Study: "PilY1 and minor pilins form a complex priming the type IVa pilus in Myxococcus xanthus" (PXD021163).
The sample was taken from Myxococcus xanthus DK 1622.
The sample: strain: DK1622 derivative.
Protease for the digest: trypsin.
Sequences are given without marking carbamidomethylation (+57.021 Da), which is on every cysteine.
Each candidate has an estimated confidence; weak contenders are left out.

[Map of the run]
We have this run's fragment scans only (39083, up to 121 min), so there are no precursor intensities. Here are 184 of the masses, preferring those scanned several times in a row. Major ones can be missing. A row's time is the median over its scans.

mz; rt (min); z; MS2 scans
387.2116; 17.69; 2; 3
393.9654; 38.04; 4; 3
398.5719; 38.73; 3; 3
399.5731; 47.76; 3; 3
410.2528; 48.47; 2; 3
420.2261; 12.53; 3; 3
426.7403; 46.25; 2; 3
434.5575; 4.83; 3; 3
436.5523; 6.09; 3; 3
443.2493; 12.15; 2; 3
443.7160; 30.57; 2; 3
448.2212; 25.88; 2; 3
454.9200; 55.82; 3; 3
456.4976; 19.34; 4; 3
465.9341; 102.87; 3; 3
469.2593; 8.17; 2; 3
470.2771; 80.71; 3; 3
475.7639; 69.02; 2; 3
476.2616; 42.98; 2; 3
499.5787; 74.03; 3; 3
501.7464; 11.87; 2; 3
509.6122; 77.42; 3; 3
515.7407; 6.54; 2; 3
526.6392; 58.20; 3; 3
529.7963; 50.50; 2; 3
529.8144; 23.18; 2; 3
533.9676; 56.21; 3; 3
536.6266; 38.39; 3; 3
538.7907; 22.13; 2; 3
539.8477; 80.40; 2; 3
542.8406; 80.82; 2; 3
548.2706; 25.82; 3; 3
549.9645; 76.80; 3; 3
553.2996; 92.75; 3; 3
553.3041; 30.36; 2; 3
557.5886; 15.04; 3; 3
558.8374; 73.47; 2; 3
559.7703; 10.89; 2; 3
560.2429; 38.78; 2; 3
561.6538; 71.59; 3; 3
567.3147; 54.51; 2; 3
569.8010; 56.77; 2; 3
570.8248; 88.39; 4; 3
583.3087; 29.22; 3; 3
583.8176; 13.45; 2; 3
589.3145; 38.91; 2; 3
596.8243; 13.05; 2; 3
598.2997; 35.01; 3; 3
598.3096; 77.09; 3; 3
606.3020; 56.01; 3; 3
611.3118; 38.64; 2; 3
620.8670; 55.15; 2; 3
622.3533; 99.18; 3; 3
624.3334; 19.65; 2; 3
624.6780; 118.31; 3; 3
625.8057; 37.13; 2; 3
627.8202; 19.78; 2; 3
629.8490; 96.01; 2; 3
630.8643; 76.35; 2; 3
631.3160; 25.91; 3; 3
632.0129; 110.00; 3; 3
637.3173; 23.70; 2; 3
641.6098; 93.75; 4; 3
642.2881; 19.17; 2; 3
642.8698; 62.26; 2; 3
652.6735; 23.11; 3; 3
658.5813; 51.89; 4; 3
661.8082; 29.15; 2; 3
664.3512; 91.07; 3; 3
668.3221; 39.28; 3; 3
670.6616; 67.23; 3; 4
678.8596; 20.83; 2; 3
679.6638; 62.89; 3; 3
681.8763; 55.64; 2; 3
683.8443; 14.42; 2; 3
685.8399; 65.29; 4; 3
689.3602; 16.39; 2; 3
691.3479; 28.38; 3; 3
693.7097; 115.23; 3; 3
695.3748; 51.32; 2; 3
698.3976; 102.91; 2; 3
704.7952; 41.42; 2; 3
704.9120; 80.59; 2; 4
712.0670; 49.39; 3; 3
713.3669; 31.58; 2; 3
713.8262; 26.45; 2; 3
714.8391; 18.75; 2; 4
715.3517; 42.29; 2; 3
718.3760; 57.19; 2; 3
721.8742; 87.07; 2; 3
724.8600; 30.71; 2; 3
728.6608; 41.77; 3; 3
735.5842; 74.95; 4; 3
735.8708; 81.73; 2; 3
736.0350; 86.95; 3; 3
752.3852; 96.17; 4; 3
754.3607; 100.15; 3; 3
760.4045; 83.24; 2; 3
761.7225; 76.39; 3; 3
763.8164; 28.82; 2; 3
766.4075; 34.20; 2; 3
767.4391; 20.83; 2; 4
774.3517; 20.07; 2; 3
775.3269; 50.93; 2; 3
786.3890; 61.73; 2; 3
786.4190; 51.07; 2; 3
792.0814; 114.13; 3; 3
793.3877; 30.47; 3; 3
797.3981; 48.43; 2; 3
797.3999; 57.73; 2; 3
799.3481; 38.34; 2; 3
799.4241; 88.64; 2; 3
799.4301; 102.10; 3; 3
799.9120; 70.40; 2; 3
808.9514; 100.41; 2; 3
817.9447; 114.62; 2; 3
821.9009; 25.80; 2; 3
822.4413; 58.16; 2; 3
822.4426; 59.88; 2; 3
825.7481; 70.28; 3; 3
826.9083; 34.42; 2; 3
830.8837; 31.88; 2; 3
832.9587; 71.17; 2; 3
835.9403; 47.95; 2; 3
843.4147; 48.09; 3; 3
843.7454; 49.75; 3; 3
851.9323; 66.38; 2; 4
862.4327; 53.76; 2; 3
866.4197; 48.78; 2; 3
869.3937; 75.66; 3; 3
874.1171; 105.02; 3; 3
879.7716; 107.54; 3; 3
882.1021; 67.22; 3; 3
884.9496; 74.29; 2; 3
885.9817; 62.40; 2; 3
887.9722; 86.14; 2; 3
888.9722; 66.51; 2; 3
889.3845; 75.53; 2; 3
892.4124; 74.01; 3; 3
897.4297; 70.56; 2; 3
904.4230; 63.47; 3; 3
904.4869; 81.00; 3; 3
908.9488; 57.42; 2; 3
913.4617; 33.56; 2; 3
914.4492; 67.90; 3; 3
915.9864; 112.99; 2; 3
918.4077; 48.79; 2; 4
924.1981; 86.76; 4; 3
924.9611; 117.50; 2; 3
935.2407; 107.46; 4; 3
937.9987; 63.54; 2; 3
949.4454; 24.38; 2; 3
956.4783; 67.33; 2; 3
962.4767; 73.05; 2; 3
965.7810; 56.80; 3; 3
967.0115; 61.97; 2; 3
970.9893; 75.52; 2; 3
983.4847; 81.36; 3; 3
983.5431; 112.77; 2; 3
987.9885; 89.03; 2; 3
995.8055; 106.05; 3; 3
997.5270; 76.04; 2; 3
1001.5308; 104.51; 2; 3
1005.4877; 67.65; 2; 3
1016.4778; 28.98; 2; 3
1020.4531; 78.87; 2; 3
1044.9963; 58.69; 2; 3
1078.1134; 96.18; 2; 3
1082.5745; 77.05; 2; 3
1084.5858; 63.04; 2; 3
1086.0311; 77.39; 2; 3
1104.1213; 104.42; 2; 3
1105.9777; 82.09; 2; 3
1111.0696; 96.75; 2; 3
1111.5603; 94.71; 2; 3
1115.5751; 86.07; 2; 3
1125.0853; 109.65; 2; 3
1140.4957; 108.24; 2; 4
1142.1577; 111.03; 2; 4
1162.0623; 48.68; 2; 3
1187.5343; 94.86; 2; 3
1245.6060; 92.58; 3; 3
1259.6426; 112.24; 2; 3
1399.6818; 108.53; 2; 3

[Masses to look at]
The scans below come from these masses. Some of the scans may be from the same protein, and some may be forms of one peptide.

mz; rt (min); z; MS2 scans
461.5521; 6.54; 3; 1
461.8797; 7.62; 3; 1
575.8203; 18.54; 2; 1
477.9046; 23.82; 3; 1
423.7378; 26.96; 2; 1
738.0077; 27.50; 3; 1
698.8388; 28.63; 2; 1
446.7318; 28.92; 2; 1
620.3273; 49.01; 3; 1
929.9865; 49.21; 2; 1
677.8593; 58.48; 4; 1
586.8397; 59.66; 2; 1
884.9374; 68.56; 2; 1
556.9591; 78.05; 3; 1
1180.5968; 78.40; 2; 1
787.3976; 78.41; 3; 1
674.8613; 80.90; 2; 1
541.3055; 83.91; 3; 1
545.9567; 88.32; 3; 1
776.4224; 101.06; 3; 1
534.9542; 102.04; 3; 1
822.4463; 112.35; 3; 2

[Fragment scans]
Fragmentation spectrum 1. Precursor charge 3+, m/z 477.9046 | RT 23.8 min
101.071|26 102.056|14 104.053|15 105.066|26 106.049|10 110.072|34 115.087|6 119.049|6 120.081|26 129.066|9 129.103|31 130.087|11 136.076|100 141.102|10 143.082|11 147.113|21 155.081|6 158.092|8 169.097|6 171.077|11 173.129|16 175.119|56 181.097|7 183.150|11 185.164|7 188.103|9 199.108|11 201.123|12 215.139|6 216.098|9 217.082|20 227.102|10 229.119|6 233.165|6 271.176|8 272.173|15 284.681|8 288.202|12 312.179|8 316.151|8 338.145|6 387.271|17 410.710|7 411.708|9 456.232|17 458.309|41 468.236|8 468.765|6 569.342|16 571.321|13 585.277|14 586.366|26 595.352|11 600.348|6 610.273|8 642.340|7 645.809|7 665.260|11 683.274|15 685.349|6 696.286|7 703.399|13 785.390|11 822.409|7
Marked peaks: {"y1": 175.119, "y2": 288.202, "y3": 387.271, "y4": 458.309, "y5": 586.366, "b3": 338.145, "b7": 683.274, "y1-17": 158.092, "y2-17": 271.176, "y5-17": 569.342, "b7-18": 665.260, "a1": 102.056, "imm(Q)": 101.071, "imm(H)": 110.072, "imm(Y)": 136.076}
First choice: EAHSNSGYQAVLR
Confidence: 99%
Source protein: WD domain, G-beta repeat protein (MXAN_4130, Q1D4W8)

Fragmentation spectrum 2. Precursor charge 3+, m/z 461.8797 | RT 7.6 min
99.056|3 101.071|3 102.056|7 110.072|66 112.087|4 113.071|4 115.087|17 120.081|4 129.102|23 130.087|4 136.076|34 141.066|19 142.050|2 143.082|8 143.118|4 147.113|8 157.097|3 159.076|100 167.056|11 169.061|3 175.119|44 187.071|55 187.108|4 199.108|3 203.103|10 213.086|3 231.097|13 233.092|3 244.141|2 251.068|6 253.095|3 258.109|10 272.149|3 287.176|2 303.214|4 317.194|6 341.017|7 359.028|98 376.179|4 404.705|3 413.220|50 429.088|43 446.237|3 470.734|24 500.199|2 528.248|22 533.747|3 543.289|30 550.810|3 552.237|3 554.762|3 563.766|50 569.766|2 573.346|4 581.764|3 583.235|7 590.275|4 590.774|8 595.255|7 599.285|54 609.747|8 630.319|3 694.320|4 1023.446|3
Marked peaks: {"y1": 175.119, "y4": 573.346, "y4^2": 287.176, "y6^2": 413.220, "y7^2": 470.734, "y8^2": 528.248, "y9^2": 563.766, "y9^3": 376.179, "y10^2": 599.285, "b2": 187.071, "b3": 258.109, "y6-17^2": 404.705, "y9-18^2": 554.762, "y10-18^2": 590.275, "y10-17^2": 590.774, "b2-18": 169.061, "a2": 159.076, "internal-AA-28": 115.087, "internal-AA": 143.082, "internal-DH": 253.095, "imm(E)": 102.056, "imm(H)": 110.072, "imm(R-17)": 112.087}
First choice: DAAAN[Deamidated]DHDRIER
Confidence: 99%
Source protein: WD domain, G-beta repeat protein (MXAN_4130, Q1D4W8)

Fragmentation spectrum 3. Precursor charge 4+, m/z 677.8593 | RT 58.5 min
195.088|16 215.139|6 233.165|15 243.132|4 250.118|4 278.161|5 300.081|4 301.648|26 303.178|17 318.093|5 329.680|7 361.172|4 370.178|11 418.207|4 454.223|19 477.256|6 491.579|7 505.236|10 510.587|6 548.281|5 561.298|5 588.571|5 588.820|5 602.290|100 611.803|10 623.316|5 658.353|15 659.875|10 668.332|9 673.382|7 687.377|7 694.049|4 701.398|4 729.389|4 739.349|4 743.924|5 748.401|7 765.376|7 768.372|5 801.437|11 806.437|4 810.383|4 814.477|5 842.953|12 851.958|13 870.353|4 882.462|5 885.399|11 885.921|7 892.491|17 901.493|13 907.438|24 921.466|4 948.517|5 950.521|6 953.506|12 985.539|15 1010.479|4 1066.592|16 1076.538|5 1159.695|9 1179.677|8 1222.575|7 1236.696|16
Marked peaks: {"y3": 303.178, "y4": 418.207, "y5": 505.236, "y6": 602.290, "y6^2": 301.648, "y7": 739.349, "y7^2": 370.178, "y8": 810.383, "y9": 907.438, "y9^2": 454.223, "y12": 1222.575, "y13^2": 668.332, "y14^3": 491.579, "y15^2": 765.376, "y15^3": 510.587, "y16^3": 548.281, "y23^4": 588.571, "b2": 243.132, "b8": 882.462, "b9": 953.506, "b9^2": 477.256, "b10": 1066.592, "b11": 1179.677, "b12": 1236.696, "b13^2": 687.377, "b14^2": 743.924, "b15^2": 801.437, "b16^2": 851.958, "b17^2": 901.493, "b19^2": 985.539, "y7-18^2": 361.172, "b16-18^2": 842.953, "b17-18^2": 892.491, "a2": 215.139, "internal-GH": 195.088, "y23^4 iso1": 588.820}
First choice: LEDARPTVALIGHLDTVPAHPSDAGR
Confidence: 99%
Source protein: Succinyl-diaminopimelate desuccinylase (MXAN_6777, Q1CXH9)

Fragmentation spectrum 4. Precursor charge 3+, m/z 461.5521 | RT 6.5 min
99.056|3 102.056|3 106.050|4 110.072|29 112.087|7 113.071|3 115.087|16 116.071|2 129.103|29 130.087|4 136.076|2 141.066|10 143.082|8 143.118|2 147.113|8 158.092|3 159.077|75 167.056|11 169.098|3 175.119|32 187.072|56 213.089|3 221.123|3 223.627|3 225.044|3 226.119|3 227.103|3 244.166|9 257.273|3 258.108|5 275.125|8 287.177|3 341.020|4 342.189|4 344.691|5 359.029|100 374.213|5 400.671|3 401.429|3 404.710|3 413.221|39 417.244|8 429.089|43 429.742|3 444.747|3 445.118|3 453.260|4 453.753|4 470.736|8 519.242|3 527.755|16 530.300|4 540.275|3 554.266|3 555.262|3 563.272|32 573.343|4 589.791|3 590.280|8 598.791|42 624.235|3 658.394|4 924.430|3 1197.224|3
Compared with scan 2, the neutral mass is about 0.98 Da lighter. The peaks in common include that scan's b2, b3, y1, y4, y4^2, y6^2 and y7^2. Shifted by that mass, divided by the ion's charge: scan 2's y8^2 to 527.755, y9^2 to 563.272, y10^2 to 598.791.
Marked peaks: {"y1": 175.119, "y3": 417.244, "y4": 573.343, "y4^2": 287.177, "y5^2": 344.691, "y6^2": 413.221, "y7^2": 470.736, "y8^2": 527.755, "y9^2": 563.272, "y10^2": 598.791, "b2": 187.072, "b3": 258.108, "y1-17": 158.092, "y6-17^2": 404.710, "y8-17^2": 519.242, "y9-18^2": 554.266, "y10-18^2": 589.791, "y10-17^2": 590.280, "a2": 159.077, "internal-AA-28": 115.087, "internal-AA": 143.082, "imm(E)": 102.056, "imm(H)": 110.072, "imm(R-17)": 112.087}
First choice: DAAANDHDRIER
Confidence: 99%
Source protein: WD domain, G-beta repeat protein (MXAN_4130, Q1D4W8)

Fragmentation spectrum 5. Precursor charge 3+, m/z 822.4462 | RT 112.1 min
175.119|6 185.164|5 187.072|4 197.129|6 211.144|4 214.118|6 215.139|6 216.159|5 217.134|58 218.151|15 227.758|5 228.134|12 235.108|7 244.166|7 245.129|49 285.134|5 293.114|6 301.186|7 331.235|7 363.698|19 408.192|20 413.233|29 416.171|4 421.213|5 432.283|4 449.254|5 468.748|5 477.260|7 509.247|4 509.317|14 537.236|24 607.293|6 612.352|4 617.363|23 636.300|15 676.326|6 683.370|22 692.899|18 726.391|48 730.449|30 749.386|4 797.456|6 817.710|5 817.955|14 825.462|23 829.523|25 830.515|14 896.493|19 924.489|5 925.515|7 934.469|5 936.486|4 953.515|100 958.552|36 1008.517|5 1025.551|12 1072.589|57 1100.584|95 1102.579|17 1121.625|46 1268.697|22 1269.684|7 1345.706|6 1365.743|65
Marked peaks: {"y2": 218.151, "y3": 331.235, "y4": 432.283, "y6": 617.363, "y7": 730.449, "y8": 829.523, "y9": 958.552, "y10": 1121.625, "y11": 1268.697, "y12": 1365.743, "y12^2": 683.370, "b5": 612.352, "b6": 726.391, "b6^2": 363.698, "b7": 825.462, "b7^2": 413.233, "b8": 896.493, "b9": 953.515, "b9^2": 477.260, "b10": 1100.584, "b9-17": 936.486, "b9-17^2": 468.748, "b18-18^2": 1008.517, "a10": 1072.589, "internal-TL-18": 197.129, "internal-VN": 214.118, "internal-TL": 215.139, "internal-FP-28": 217.134, "internal-IN": 228.134, "internal-FP": 245.129, "internal-YE": 293.114, "internal-PFY": 408.192, "internal-PFYE": 537.236, "internal-PFYEV": 636.300, "internal-PFYEVI": 749.386}
First choice: QRVEVNVAGFPFYEVINATLAK
Confidence: 98%
Source protein: Succinyl-diaminopimelate desuccinylase (MXAN_6777, Q1CXH9)

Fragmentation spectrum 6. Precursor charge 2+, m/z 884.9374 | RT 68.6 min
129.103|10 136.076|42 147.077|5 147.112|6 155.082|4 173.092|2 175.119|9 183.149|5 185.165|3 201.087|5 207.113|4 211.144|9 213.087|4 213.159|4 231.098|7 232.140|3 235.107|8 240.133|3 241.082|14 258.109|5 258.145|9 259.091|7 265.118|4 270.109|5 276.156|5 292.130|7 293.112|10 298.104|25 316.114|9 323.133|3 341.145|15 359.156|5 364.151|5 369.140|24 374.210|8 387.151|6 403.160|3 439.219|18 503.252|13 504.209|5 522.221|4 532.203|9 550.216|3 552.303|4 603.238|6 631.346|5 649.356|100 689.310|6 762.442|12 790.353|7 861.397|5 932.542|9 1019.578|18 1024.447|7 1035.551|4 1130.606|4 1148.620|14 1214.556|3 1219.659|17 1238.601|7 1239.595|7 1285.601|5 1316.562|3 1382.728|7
Marked peaks: {"y1": 147.112, "y2": 276.156, "y3": 439.219, "y4": 552.303, "y5": 649.356, "y6": 762.442, "y8": 932.542, "y9": 1019.578, "y10": 1148.620, "y11": 1219.659, "y12": 1382.728, "b2": 259.091, "b3": 316.114, "b4": 387.151, "b5": 550.216, "y1-18": 129.103, "y2-18": 258.145, "y5-18": 631.346, "y10-18": 1130.606, "b2-18": 241.082, "b3-18": 298.104, "b4-18": 369.140, "b5-18": 532.203, "b6-18": 603.238, "a2": 231.098, "a4": 359.156, "a5": 522.221, "internal-AE-28": 173.092, "internal-IP-28": 183.149, "internal-AE": 201.087, "internal-AY-28": 207.113, "internal-IP": 211.144, "internal-AY": 235.107, "internal-EGA": 258.109, "internal-YE-28": 265.118, "internal-GAY": 292.130, "internal-YE": 293.112, "internal-YAE": 364.151, "internal-PLY": 374.210, "internal-PLYE": 503.252, "imm(Y)": 136.076}
First choice: EEGAYAESGLIPLYEK
Confidence: 99%
Source protein: Succinyl-diaminopimelate desuccinylase (MXAN_6777, Q1CXH9)

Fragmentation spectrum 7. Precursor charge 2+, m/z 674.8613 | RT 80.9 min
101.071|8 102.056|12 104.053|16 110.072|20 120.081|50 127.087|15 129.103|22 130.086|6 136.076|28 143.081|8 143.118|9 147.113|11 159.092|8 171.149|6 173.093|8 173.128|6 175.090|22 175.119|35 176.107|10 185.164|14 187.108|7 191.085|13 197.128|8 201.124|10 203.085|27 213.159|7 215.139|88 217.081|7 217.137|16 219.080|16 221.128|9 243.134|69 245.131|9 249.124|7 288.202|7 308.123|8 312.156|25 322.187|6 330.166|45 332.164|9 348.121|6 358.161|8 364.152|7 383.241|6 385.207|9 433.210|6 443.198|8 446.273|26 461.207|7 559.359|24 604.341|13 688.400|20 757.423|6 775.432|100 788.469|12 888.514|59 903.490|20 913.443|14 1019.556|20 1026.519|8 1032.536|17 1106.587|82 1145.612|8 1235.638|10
Marked peaks: {"y1": 175.119, "y2": 288.202, "y4": 446.273, "y5": 559.359, "y6": 688.400, "y7": 775.432, "y8": 888.514, "y9": 1019.556, "y10": 1106.587, "y11": 1235.638, "b2": 243.134, "b3": 330.166, "b4": 461.207, "y7-18": 757.423, "b3-18": 312.156, "b4-18": 443.198, "a2": 215.139, "a4": 433.210, "internal-LS-28": 173.128, "internal-SM-28": 191.085, "internal-LS": 201.124, "internal-ES": 217.081, "internal-ML-28": 217.137, "internal-SM": 219.080, "internal-ML": 245.131, "internal-SML": 332.164, "internal-ESM": 348.121, "imm(E)": 102.056, "imm(M)": 104.053}
First choice: LESMLSELGTLR
Confidence: 99%
Source protein: WD domain, G-beta repeat protein (MXAN_4130, Q1D4W8)

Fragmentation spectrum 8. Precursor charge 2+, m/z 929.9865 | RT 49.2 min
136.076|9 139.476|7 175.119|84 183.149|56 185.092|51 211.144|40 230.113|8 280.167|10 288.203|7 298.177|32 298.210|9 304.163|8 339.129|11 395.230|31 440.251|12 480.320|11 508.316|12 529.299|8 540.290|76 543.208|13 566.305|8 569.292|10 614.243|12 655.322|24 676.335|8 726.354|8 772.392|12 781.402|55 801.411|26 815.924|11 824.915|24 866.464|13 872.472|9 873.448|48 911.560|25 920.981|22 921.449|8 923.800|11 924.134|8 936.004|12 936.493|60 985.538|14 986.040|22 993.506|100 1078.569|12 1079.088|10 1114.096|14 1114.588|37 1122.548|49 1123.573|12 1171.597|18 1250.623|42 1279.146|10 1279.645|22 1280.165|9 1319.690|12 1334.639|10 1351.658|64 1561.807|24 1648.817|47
Marked peaks: {"y1": 175.119, "y2": 304.163, "y4": 540.290, "y5": 655.322, "y6": 726.354, "y8": 936.493, "y9": 993.506, "y10": 1122.548, "y11": 1250.623, "y12": 1351.658, "y12^2": 676.335, "y14": 1561.807, "y14^2": 781.402, "y15": 1648.817, "y15^2": 824.915, "y16^2": 873.448, "b2": 211.144, "b3": 298.177, "b4": 395.230, "b5": 508.316, "b8": 866.464, "b13": 1319.690, "y12-17": 1334.639, "y14-18^2": 772.392, "y15-18^2": 815.924, "b3-18": 280.167, "a2": 183.149, "a5": 480.320, "p-18^2": 920.981, "internal-PS": 185.092, "internal-TQ": 230.113, "internal-PITQ": 440.251, "internal-PITQE": 569.292}
First choice: IPSPITQEGPIADHVER
Confidence: 99%
Source protein: Succinyl-diaminopimelate desuccinylase (MXAN_6777, Q1CXH9)

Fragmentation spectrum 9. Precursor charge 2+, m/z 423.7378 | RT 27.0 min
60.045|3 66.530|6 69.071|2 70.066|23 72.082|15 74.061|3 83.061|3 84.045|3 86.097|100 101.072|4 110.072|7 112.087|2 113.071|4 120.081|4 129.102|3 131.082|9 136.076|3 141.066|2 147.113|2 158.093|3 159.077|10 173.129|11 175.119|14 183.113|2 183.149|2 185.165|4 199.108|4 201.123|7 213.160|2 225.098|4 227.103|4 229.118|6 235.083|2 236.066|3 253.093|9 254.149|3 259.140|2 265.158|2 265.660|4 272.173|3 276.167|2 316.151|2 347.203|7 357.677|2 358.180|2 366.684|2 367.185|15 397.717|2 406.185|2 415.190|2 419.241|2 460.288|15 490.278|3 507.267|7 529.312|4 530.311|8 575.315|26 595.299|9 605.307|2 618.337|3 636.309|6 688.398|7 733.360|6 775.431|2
Marked peaks: {"y1": 175.119, "y2": 276.167, "y3": 347.203, "y4": 460.288, "y5": 575.315, "y6": 688.398, "y7": 775.431, "b2": 159.077, "y1-17": 158.093, "y2-17": 259.140, "b2-18": 141.066, "b3-18": 254.149, "a2": 131.082, "internal-SI-28": 173.129, "internal-SI-18": 183.113, "internal-SI": 201.123, "internal-ID": 229.118, "internal-SID": 316.151, "imm(S)": 60.045, "imm(T)": 74.061, "imm(L/I)": 86.097, "imm(R-17)": 112.087}
First choice: ASIDLATR
Confidence: 99%
Source protein: Succinyl-diaminopimelate desuccinylase (MXAN_6777, Q1CXH9)

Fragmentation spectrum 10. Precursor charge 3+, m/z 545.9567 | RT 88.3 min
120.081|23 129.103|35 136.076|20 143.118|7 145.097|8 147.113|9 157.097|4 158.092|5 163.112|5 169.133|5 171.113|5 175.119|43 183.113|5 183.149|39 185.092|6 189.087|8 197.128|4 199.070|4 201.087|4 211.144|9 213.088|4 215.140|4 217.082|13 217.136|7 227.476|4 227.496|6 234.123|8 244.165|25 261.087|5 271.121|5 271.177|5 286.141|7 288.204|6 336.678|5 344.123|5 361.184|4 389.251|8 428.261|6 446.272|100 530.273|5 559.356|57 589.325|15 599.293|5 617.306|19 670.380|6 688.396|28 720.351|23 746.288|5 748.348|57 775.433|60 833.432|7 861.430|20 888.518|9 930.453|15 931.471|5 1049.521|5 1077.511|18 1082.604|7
Compared with scan 7, this peptide measures about 287.14 Da heavier. The peaks in common include that scan's y1, y2, y4, y5, y6, y7 and y8. Shifted by that mass: that scan's b2 to 530.273 (b4 here), b3 to 617.306 (b5 here), b4 to 748.348 (b6 here).
Marked peaks: {"y1": 175.119, "y2": 288.204, "y3": 389.251, "y4": 446.272, "y5": 559.356, "y6": 688.396, "y7": 775.433, "y8": 888.518, "b4": 530.273, "b5": 617.306, "b6": 748.348, "b7": 861.430, "b9": 1077.511, "y1-17": 158.092, "y2-17": 271.177, "y4-18": 428.261, "y6-18": 670.380, "b2-17": 271.121, "b5-18": 599.293, "b8-18": 930.453, "a6": 720.351, "a7": 833.432, "internal-LG-28": 143.118, "internal-LG": 171.113, "internal-ES-28": 189.087, "internal-TL-18": 197.128, "internal-ES-18": 199.070, "internal-TL": 215.140, "internal-ES": 217.082}
First choice: MRLESMLSELGTLR
Confidence: 99%
Source protein: WD domain, G-beta repeat protein (MXAN_4130, Q1D4W8)

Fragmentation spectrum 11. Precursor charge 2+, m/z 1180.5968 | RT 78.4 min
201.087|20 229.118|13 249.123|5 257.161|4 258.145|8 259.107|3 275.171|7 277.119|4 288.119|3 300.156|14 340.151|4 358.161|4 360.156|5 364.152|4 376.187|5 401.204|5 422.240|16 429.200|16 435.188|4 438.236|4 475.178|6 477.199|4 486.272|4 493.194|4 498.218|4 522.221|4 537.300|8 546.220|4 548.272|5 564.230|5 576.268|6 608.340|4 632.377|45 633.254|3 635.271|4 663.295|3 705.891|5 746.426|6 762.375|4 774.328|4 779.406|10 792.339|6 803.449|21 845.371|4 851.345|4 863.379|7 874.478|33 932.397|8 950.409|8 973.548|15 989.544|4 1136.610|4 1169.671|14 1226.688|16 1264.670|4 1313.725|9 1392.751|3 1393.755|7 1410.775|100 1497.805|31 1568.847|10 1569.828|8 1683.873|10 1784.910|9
Marked peaks: {"y2": 275.171, "y3": 422.240, "y5": 632.377, "y6": 746.426, "y7": 803.449, "y8": 874.478, "y9": 973.548, "y11": 1169.671, "y12": 1226.688, "y13": 1313.725, "y14": 1410.775, "y14^2": 705.891, "y15": 1497.805, "y16": 1568.847, "y17": 1683.873, "y18": 1784.910, "b2": 201.087, "b3": 300.156, "b4": 429.200, "b5": 576.268, "b7": 792.339, "b8": 863.379, "b9": 950.409, "y2-18": 257.161, "y2-17": 258.145, "y14-17": 1393.755, "b7-18": 774.328, "b8-18": 845.371, "b9-18": 932.397, "a4": 401.204, "a5": 548.272, "internal-EV": 229.118, "internal-FT": 249.123, "internal-EF-18": 259.107, "internal-EF": 277.119, "internal-TDA": 288.119, "internal-EVE-18": 340.151, "internal-EVE": 358.161, "internal-FTD": 364.152, "internal-VEF": 376.187, "internal-FTDA": 435.188, "internal-PSGPV": 438.236, "internal-PLFQ": 486.272, "internal-EFTD": 493.194, "internal-PSGPVV": 537.300}
First choice: AEVEFTDASPSGPVVAGNPLFQK
Confidence: 99%
Source protein: Succinyl-diaminopimelate desuccinylase (MXAN_6777, Q1CXH9)

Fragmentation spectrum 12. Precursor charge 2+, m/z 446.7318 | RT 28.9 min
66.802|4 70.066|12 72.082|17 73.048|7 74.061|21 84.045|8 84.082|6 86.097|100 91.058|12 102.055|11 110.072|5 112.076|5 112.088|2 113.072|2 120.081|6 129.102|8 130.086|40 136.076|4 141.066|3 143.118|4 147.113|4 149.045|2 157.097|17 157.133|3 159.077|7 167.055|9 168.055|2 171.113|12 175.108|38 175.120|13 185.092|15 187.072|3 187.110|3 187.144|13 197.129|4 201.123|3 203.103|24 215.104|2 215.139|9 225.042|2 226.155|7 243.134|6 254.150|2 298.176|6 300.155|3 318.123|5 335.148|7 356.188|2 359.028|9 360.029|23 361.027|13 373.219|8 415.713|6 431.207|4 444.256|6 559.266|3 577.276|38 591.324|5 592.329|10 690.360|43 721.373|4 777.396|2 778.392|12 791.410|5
Marked peaks: {"y1": 175.120, "y2": 335.148, "y4": 577.276, "y5": 690.360, "y6": 791.410, "b2": 203.103, "y2-17": 318.123, "y3-17": 431.207, "y4-18": 559.266, "b2-18": 185.092, "b3-18": 298.176, "a1": 74.061, "a2": 175.108, "internal-TL-28": 187.144, "internal-TL-18": 197.129, "internal-TL": 215.139, "internal-LE": 243.134, "imm(E-18)": 84.045, "imm(L/I)": 86.097, "imm(E)": 102.055, "imm(R-17)": 112.088}
First choice: TTLELCR
Confidence: 99%
Source protein: Succinyl-diaminopimelate desuccinylase (MXAN_6777, Q1CXH9)

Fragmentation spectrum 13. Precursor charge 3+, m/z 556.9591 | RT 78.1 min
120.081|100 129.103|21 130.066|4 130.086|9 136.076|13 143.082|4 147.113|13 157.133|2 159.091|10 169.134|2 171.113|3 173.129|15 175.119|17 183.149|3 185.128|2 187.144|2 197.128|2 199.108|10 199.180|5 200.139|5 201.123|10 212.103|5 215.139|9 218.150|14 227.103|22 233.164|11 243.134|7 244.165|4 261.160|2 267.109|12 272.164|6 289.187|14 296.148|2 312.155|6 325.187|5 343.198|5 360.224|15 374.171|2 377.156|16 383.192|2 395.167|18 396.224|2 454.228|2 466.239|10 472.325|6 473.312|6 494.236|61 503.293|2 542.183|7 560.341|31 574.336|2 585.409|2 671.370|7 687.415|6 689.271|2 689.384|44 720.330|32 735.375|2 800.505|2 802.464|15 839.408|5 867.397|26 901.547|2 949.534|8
Marked peaks: {"y1": 147.113, "y2": 218.150, "y3": 289.187, "y4": 360.224, "y5": 473.312, "y6": 560.341, "y7": 689.384, "y8": 802.464, "y9": 949.534, "b2": 267.109, "b3": 395.167, "b4": 494.236, "b5^2": 296.148, "b6": 720.330, "b7": 867.397, "y1-18": 129.103, "y1-17": 130.086, "y2-18": 200.139, "y2-17": 201.123, "y3-17": 272.164, "y4-17": 343.198, "y7-18": 671.370, "b3-18": 377.156, "a4": 466.239, "a7": 839.408, "internal-AA": 143.082, "internal-LA-28": 157.133, "internal-VP-28": 169.134, "internal-LA": 185.128, "internal-VP": 197.128, "internal-PE-28": 199.108, "internal-LE-28": 215.139, "internal-PE": 227.103, "internal-FL-28": 233.164, "internal-LE": 243.134, "internal-FL": 261.160, "internal-QVP": 325.187, "internal-PEF": 374.171, "internal-EQVP": 454.228, "imm(F)": 120.081}
First choice: HEQVPEFLESLAAAK
Confidence: 99%
Source protein: WD domain, G-beta repeat protein (MXAN_4130, Q1D4W8)
Likely interfering peptide: NPTLLAWVAK/2 at m/z 556.83, with b2 212.103, y5 574.336, y6 687.415, y7 800.505, y8 901.547

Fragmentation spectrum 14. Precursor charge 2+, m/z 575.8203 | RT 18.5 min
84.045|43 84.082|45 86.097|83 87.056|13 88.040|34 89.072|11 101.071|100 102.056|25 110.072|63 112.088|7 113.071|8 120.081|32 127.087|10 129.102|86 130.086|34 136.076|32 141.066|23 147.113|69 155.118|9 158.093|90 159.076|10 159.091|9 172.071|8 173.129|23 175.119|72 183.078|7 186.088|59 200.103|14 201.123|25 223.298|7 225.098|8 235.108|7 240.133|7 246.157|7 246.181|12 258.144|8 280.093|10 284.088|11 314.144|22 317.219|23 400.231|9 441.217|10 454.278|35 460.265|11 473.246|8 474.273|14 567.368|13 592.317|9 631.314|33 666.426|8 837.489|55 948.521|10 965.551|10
Marked peaks: {"y1": 147.113, "y2": 246.181, "y3": 317.219, "y4": 454.278, "y5": 567.368, "y6": 666.426, "y8": 837.489, "y9": 965.551, "b2": 186.088, "b3": 314.144, "y1-18": 129.102, "y1-17": 130.086, "y9-17": 948.521, "a1": 87.056, "a2": 158.093, "internal-GN": 172.071, "internal-AQ": 200.103, "imm(Q-17)": 84.045, "imm(K-17)": 84.082, "imm(L/I)": 86.097, "imm(Q)": 101.071, "imm(H)": 110.072}
First choice: NAQGNVLHAVK
Confidence: 99%
Source protein: WD domain, G-beta repeat protein (MXAN_4130, Q1D4W8)

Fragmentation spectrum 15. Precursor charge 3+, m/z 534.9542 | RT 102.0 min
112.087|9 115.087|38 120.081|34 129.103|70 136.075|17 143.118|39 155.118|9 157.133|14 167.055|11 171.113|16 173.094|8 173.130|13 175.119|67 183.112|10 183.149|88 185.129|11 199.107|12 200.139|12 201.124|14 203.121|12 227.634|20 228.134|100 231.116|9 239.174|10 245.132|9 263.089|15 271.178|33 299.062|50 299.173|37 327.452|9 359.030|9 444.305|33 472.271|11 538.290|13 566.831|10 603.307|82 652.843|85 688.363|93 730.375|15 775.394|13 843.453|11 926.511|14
Marked peaks: {"y1": 175.119, "y3": 444.305, "y5": 688.363, "y8^2": 472.271, "y10^2": 603.307, "y11^2": 652.843, "b3": 228.134, "b4": 299.173, "y8-17": 926.511, "a3": 200.139, "a4": 271.178, "internal-GL-28": 143.118, "internal-LA-28": 157.133, "internal-GL": 171.113, "internal-LA": 185.129, "internal-VM-28": 203.121, "internal-VM": 231.116, "internal-MM": 263.089, "imm(R-17)": 112.087}
First choice: GGLAVMMALAEDLRR
Confidence: 99%
Source protein: Succinyl-diaminopimelate desuccinylase (MXAN_6777, Q1CXH9)

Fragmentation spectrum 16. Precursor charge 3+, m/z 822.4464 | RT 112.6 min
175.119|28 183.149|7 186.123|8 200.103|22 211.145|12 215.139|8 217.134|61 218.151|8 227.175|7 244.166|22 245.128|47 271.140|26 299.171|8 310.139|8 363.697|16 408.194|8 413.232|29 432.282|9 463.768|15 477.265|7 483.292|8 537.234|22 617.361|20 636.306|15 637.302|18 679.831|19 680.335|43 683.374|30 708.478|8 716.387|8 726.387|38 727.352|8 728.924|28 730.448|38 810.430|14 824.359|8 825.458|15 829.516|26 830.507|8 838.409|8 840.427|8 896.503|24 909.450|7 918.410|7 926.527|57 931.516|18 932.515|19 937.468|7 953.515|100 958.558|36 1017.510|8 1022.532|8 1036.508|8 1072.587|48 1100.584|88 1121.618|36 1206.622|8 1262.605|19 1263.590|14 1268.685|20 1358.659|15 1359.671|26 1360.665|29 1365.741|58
The same precursor as scan 5. Shared peaks include scan 5's y6, y7, y8, y9, y10, y11, y12 and y12^2.
Marked peaks: {"y2": 218.151, "y4": 432.282, "y6": 617.361, "y7": 730.448, "y8": 829.516, "y9": 958.558, "y10": 1121.618, "y11": 1268.685, "y12": 1365.741, "y12^2": 683.374, "b6": 726.387, "b6^2": 363.697, "b7": 825.458, "b7^2": 413.232, "b8": 896.503, "b9": 953.515, "b9^2": 477.265, "b10": 1100.584, "a10": 1072.587, "internal-TL": 215.139, "internal-FP-28": 217.134, "internal-FP": 245.128, "internal-INA": 299.171, "internal-PFY": 408.194, "internal-PFYE": 537.234, "internal-PFYEV": 636.306}
First choice: QRVEVNVAGFPFYEVINATLAK
Confidence: 99%
Source protein: Succinyl-diaminopimelate desuccinylase (MXAN_6777, Q1CXH9)

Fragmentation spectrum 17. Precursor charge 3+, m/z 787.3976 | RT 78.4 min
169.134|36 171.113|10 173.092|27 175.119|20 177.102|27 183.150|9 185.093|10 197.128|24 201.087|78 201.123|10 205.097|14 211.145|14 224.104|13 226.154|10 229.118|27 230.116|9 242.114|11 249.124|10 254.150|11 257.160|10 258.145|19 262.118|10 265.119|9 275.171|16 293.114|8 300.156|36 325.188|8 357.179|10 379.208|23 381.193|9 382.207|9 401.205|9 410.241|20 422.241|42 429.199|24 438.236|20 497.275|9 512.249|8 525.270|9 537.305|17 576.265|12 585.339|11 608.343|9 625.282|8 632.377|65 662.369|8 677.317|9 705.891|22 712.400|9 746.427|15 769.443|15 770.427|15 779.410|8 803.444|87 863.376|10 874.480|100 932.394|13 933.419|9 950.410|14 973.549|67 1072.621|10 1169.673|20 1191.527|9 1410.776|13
The same neutral mass as scan 11, at another charge and at about the same time. The peaks in common include scan 11's y5, y6, y7, y8, y9, y11, y14 and y14^2.
Marked peaks: {"y2": 275.171, "y3": 422.241, "y5": 632.377, "y6": 746.427, "y7": 803.444, "y8": 874.480, "y9": 973.549, "y10": 1072.621, "y11": 1169.673, "y11^2": 585.339, "y14": 1410.776, "y14^2": 705.891, "b2": 201.087, "b3": 300.156, "b4": 429.199, "b5": 576.265, "b6": 677.317, "b8": 863.376, "b9": 950.410, "b12": 1191.527, "y2-18": 257.160, "y2-17": 258.145, "b9-18": 932.394, "a2": 173.092, "a4": 401.205, "internal-PV-28": 169.134, "internal-VA": 171.113, "internal-PL-28": 183.150, "internal-SP": 185.093, "internal-PV": 197.128, "internal-EV-28": 201.123, "internal-PL": 211.145, "internal-PSG-18": 224.104, "internal-EV": 229.118, "internal-PSG": 242.114, "internal-FT": 249.124, "internal-GPV": 254.150, "internal-NPL": 325.188, "internal-GNPL": 382.207, "internal-PSGPV": 438.236, "internal-PSGPVV": 537.305}
First choice: AEVEFTDASPSGPVVAGNPLFQK
Confidence: 99%
Source protein: Succinyl-diaminopimelate desuccinylase (MXAN_6777, Q1CXH9)

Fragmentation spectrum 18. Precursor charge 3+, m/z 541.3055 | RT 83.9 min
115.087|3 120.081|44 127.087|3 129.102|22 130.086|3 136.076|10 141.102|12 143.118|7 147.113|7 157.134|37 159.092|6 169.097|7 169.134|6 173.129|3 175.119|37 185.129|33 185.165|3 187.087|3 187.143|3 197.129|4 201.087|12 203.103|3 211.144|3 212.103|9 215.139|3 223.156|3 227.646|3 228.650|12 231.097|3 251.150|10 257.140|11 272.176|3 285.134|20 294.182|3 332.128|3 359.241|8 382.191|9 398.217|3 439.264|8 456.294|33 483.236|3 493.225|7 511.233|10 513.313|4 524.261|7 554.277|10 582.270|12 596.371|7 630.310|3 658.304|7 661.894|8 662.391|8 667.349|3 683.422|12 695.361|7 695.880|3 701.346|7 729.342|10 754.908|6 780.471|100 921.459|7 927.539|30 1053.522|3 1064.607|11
Marked peaks: {"y1": 175.119, "y3": 359.241, "y4": 456.294, "y4^2": 228.650, "y7": 683.422, "y8": 780.471, "y9": 927.539, "y10": 1064.607, "y14^2": 754.908, "b2": 185.129, "b6": 695.361, "b10": 1053.522, "y4-17": 439.264, "b8-18": 921.459, "a2": 157.134, "internal-PA-28": 141.102, "internal-PA": 169.097, "internal-AE": 201.087, "internal-LP": 211.144, "internal-PGG": 212.103, "internal-LH-28": 223.156, "internal-LH": 251.150, "internal-HF-28": 257.140, "internal-HF": 285.134, "internal-AEM": 332.128, "internal-MLH": 382.191, "internal-LHF": 398.217, "internal-EMLH": 511.233, "imm(F)": 120.081}
First choice: IAEMLHFPGGLPALR
Confidence: 90%
Source protein: WD domain, G-beta repeat protein (MXAN_4130, Q1D4W8)

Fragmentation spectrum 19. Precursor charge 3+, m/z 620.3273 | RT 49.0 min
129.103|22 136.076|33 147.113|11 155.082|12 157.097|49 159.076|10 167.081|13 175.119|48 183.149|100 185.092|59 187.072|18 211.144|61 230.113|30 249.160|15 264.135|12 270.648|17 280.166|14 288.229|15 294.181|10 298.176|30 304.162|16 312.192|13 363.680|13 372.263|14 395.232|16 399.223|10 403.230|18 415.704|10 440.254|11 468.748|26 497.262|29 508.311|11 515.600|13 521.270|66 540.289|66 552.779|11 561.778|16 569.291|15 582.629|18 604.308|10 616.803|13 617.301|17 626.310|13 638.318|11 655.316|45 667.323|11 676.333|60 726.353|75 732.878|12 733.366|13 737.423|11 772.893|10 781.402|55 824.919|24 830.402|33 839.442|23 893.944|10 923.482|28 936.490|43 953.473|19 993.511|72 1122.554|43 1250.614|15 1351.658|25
Same neutral mass as scan 8, at another charge and at about the same time. Shared peaks include that scan's y8, y9, y10, y11, y12, y12^2, y14^2 and y15^2.
Marked peaks: {"y1": 175.119, "y2": 304.162, "y3": 403.230, "y4": 540.289, "y4^2": 270.648, "y5": 655.316, "y6": 726.353, "y6^2": 363.680, "y7": 839.442, "y8": 936.490, "y8^2": 468.748, "y9": 993.511, "y9^2": 497.262, "y10": 1122.554, "y10^2": 561.778, "y11": 1250.614, "y12": 1351.658, "y12^2": 676.333, "y13^2": 732.878, "y14^2": 781.402, "y14^3": 521.270, "y15^2": 824.919, "y16^3": 582.629, "b2": 211.144, "b3": 298.176, "b4": 395.232, "b5": 508.311, "b7": 737.423, "b9": 923.482, "y10-18^2": 552.779, "y11-18^2": 616.803, "y11-17^2": 617.301, "y12-18^2": 667.323, "y14-17^2": 772.893, "b3-18": 280.166, "a2": 183.149, "internal-GP": 155.082, "internal-PS-28": 157.097, "internal-EG-28": 159.076, "internal-PS-18": 167.081, "internal-PS": 185.092, "internal-EG": 187.072, "internal-TQ": 230.113, "internal-PIT-18": 294.181, "internal-PIT": 312.192, "internal-SPIT": 399.223, "internal-PITQ": 440.254, "internal-PITQE": 569.291, "internal-PITQEG": 626.310}
First choice: IPSPITQEGPIADHVER
Confidence: 98%
Source protein: Succinyl-diaminopimelate desuccinylase (MXAN_6777, Q1CXH9)

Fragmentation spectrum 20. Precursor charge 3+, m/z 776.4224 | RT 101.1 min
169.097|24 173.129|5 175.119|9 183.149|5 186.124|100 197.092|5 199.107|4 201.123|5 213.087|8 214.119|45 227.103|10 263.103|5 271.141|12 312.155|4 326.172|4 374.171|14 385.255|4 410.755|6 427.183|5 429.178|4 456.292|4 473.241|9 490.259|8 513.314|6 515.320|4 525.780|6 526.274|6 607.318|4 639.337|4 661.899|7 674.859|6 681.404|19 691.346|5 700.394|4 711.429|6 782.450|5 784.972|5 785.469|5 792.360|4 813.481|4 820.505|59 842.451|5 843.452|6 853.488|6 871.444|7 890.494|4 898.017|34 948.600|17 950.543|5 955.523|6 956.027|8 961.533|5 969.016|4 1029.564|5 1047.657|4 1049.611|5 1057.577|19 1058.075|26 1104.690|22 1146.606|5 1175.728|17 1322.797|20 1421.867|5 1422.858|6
Marked peaks: {"y1": 175.119, "y3": 385.255, "y4": 456.292, "y8": 820.505, "y8^2": 410.755, "y9": 948.600, "y10": 1047.657, "y11": 1104.690, "y12": 1175.728, "y13": 1322.797, "y13^2": 661.899, "y14": 1421.867, "y14^2": 711.429, "y15^2": 784.972, "y17^2": 898.017, "y18^2": 955.523, "y20^2": 1057.577, "b2": 214.119, "b3": 271.141, "b2-17": 197.092, "a2": 186.124, "internal-PA": 169.097, "internal-PE-28": 199.107, "internal-DP": 213.087, "internal-PE": 227.103, "internal-FD": 263.103, "internal-PEF": 374.171, "internal-PEFV": 473.241, "internal-PEFVFA": 691.346, "y15^2 iso1": 785.469, "y18^2 iso1": 956.027, "y20^2 iso1": 1058.075, "y14 iso1": 1422.858}
First choice: NVGFDPEFVFAGVKPPAVAPLR
Confidence: 99%
Source protein: Uncharacterized protein (MXAN_5266, Q1D1Q5)

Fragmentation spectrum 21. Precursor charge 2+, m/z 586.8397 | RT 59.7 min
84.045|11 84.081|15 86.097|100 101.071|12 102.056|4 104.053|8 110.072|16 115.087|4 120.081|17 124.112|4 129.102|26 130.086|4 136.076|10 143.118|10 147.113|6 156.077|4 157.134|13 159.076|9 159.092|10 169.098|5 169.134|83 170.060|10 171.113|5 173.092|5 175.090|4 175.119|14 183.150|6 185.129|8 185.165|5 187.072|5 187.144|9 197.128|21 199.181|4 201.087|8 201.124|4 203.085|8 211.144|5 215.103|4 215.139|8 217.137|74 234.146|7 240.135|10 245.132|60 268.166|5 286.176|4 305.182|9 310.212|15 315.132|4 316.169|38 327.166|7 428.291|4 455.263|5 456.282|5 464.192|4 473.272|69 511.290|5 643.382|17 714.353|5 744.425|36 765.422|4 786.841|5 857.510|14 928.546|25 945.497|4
Marked peaks: {"y1": 147.113, "y2": 234.146, "y3": 305.182, "y5": 473.272, "y7": 643.382, "y8": 744.425, "y9": 857.510, "y10": 928.546, "b2": 245.132, "b3": 316.169, "y1-18": 129.102, "y1-17": 130.086, "y5-18": 455.263, "a2": 217.137, "internal-GL-28": 143.118, "internal-AL-28": 157.134, "internal-TG": 159.076, "internal-PA": 169.098, "internal-GL": 171.113, "internal-MA-28": 175.090, "internal-LP-28": 183.150, "internal-AL": 185.129, "internal-LT-28": 187.144, "internal-LT-18": 197.128, "internal-MA": 203.085, "internal-LP": 211.144, "internal-LT": 215.139, "internal-PAA": 240.135, "internal-GLP": 268.166, "internal-ALT": 286.176, "internal-PAAS": 327.166, "imm(K-17)": 84.081, "imm(L/I)": 86.097, "imm(M)": 104.053}
First choice: LMALTGLPAASK
Confidence: 99%
Source protein: Succinyl-diaminopimelate desuccinylase (MXAN_6777, Q1CXH9)

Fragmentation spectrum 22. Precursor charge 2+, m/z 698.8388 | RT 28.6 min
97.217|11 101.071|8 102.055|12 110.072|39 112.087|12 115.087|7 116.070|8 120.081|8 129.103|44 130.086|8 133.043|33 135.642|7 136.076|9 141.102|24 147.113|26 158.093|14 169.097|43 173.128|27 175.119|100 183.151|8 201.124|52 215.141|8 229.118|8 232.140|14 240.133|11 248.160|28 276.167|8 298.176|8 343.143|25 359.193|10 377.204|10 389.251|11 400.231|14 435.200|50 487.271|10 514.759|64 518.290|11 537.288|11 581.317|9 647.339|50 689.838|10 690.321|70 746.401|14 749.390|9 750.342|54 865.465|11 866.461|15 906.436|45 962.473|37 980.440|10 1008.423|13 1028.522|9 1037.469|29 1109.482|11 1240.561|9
Marked peaks: {"y1": 175.119, "y3": 389.251, "y4": 518.290, "y5": 647.339, "y8": 962.473, "y10": 1240.561, "b3": 435.200, "b6": 750.342, "b8": 1008.423, "b9": 1109.482, "y1-17": 158.093, "p-18^2": 689.838, "p-17^2": 690.321, "imm(E)": 102.055, "imm(R-17)": 112.087, "imm(Y)": 136.076}
First choice: RYDSLDEETIR
Confidence: 99%
Source protein: WD domain, G-beta repeat protein (MXAN_4130, Q1D4W8)

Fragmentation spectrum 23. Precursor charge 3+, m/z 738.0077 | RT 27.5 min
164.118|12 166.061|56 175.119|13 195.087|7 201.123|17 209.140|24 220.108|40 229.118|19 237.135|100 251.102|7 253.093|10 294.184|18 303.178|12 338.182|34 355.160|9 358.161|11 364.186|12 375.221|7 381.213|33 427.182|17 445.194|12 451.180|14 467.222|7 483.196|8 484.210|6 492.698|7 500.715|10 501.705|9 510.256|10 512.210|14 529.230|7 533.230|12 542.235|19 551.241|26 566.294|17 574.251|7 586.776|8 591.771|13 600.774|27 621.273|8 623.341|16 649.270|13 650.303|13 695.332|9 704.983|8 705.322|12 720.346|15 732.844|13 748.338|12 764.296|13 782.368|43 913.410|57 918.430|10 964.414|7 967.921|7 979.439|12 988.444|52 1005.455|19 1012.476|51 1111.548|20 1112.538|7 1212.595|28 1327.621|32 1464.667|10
Marked peaks: {"y1": 175.119, "y2": 338.182, "y3": 467.222, "y4": 566.294, "y5": 695.332, "y6": 782.368, "y7": 913.410, "y8": 1012.476, "y9": 1111.548, "y10": 1212.595, "y11": 1327.621, "y12": 1464.667, "y12^2": 732.844, "y17^2": 988.444, "y18^3": 704.983, "b2": 237.135, "b7": 748.338, "b9^2": 500.715, "b10^2": 551.241, "b11^2": 600.774, "b12^2": 650.303, "y17-18^2": 979.439, "b10-18^2": 542.235, "b11-18^2": 591.771, "a2": 209.140, "a7": 720.346, "internal-HG": 195.087, "internal-TV": 201.123, "internal-EV": 229.118, "internal-HD": 253.093, "internal-EVE": 358.161, "internal-SEVE": 445.194, "y18^3 iso1": 705.322}
First choice: VHGTSEHHDTVVMSEVEYR
Confidence: 99%
Source protein: WD domain, G-beta repeat protein (MXAN_4130, Q1D4W8)

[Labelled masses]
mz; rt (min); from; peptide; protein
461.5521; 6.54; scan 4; DAAANDHDRIER; WD domain, G-beta repeat protein (Q1D4W8)
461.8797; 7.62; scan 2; DAAAN[Deamidated]DHDRIER; WD domain, G-beta repeat protein (Q1D4W8)
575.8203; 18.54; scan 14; NAQGNVLHAVK; WD domain, G-beta repeat protein (Q1D4W8)
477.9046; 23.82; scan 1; EAHSNSGYQAVLR; WD domain, G-beta repeat protein (Q1D4W8)
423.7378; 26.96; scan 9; ASIDLATR; Succinyl-diaminopimelate desuccinylase (Q1CXH9)
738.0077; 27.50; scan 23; VHGTSEHHDTVVMSEVEYR; WD domain, G-beta repeat protein (Q1D4W8)
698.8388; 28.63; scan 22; RYDSLDEETIR; WD domain, G-beta repeat protein (Q1D4W8)
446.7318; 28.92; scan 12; TTLELCR; Succinyl-diaminopimelate desuccinylase (Q1CXH9)
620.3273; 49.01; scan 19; IPSPITQEGPIADHVER; Succinyl-diaminopimelate desuccinylase (Q1CXH9)
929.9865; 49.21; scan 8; IPSPITQEGPIADHVER; Succinyl-diaminopimelate desuccinylase (Q1CXH9)
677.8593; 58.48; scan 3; LEDARPTVALIGHLDTVPAHPSDAGR; Succinyl-diaminopimelate desuccinylase (Q1CXH9)
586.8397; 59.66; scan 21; LMALTGLPAASK; Succinyl-diaminopimelate desuccinylase (Q1CXH9)
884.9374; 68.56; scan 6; EEGAYAESGLIPLYEK; Succinyl-diaminopimelate desuccinylase (Q1CXH9)
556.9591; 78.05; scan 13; HEQVPEFLESLAAAK; WD domain, G-beta repeat protein (Q1D4W8)
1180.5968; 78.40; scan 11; AEVEFTDASPSGPVVAGNPLFQK; Succinyl-diaminopimelate desuccinylase (Q1CXH9)
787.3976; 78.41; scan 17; AEVEFTDASPSGPVVAGNPLFQK; Succinyl-diaminopimelate desuccinylase (Q1CXH9)
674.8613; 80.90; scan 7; LESMLSELGTLR; WD domain, G-beta repeat protein (Q1D4W8)
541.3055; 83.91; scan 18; IAEMLHFPGGLPALR; WD domain, G-beta repeat protein (Q1D4W8)
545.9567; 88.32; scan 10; MRLESMLSELGTLR; WD domain, G-beta repeat protein (Q1D4W8)
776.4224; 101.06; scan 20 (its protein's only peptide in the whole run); NVGFDPEFVFAGVKPPAVAPLR; Uncharacterized protein (Q1D1Q5) (rests on one peptide)
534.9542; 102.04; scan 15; GGLAVMMALAEDLRR; Succinyl-diaminopimelate desuccinylase (Q1CXH9)
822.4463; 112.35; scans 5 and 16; QRVEVNVAGFPFYEVINATLAK; Succinyl-diaminopimelate desuccinylase (Q1CXH9)

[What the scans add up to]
- Scans 1, 2, 4, 7, 10, 13, 14, 18, 22 and 23: 9 peptides of WD domain, G-beta repeat protein (MXAN_4130, Q1D4W8). These scans cover residues 252-262, 506-520, 1170-1180, 1190-1203, 1283-1314, 1359-1370 and 1382-1396 of its 1399 residues.
- Scans 3, 5, 6, 8, 9, 11, 12, 15, 16, 17, 19 and 21: 9 peptides of Succinyl-diaminopimelate desuccinylase (MXAN_6777, Q1CXH9). These scans cover residues 2-9, 13-36, 59-84, 103-117, 132-147, 212-233 and 274-308 of its 362 residues.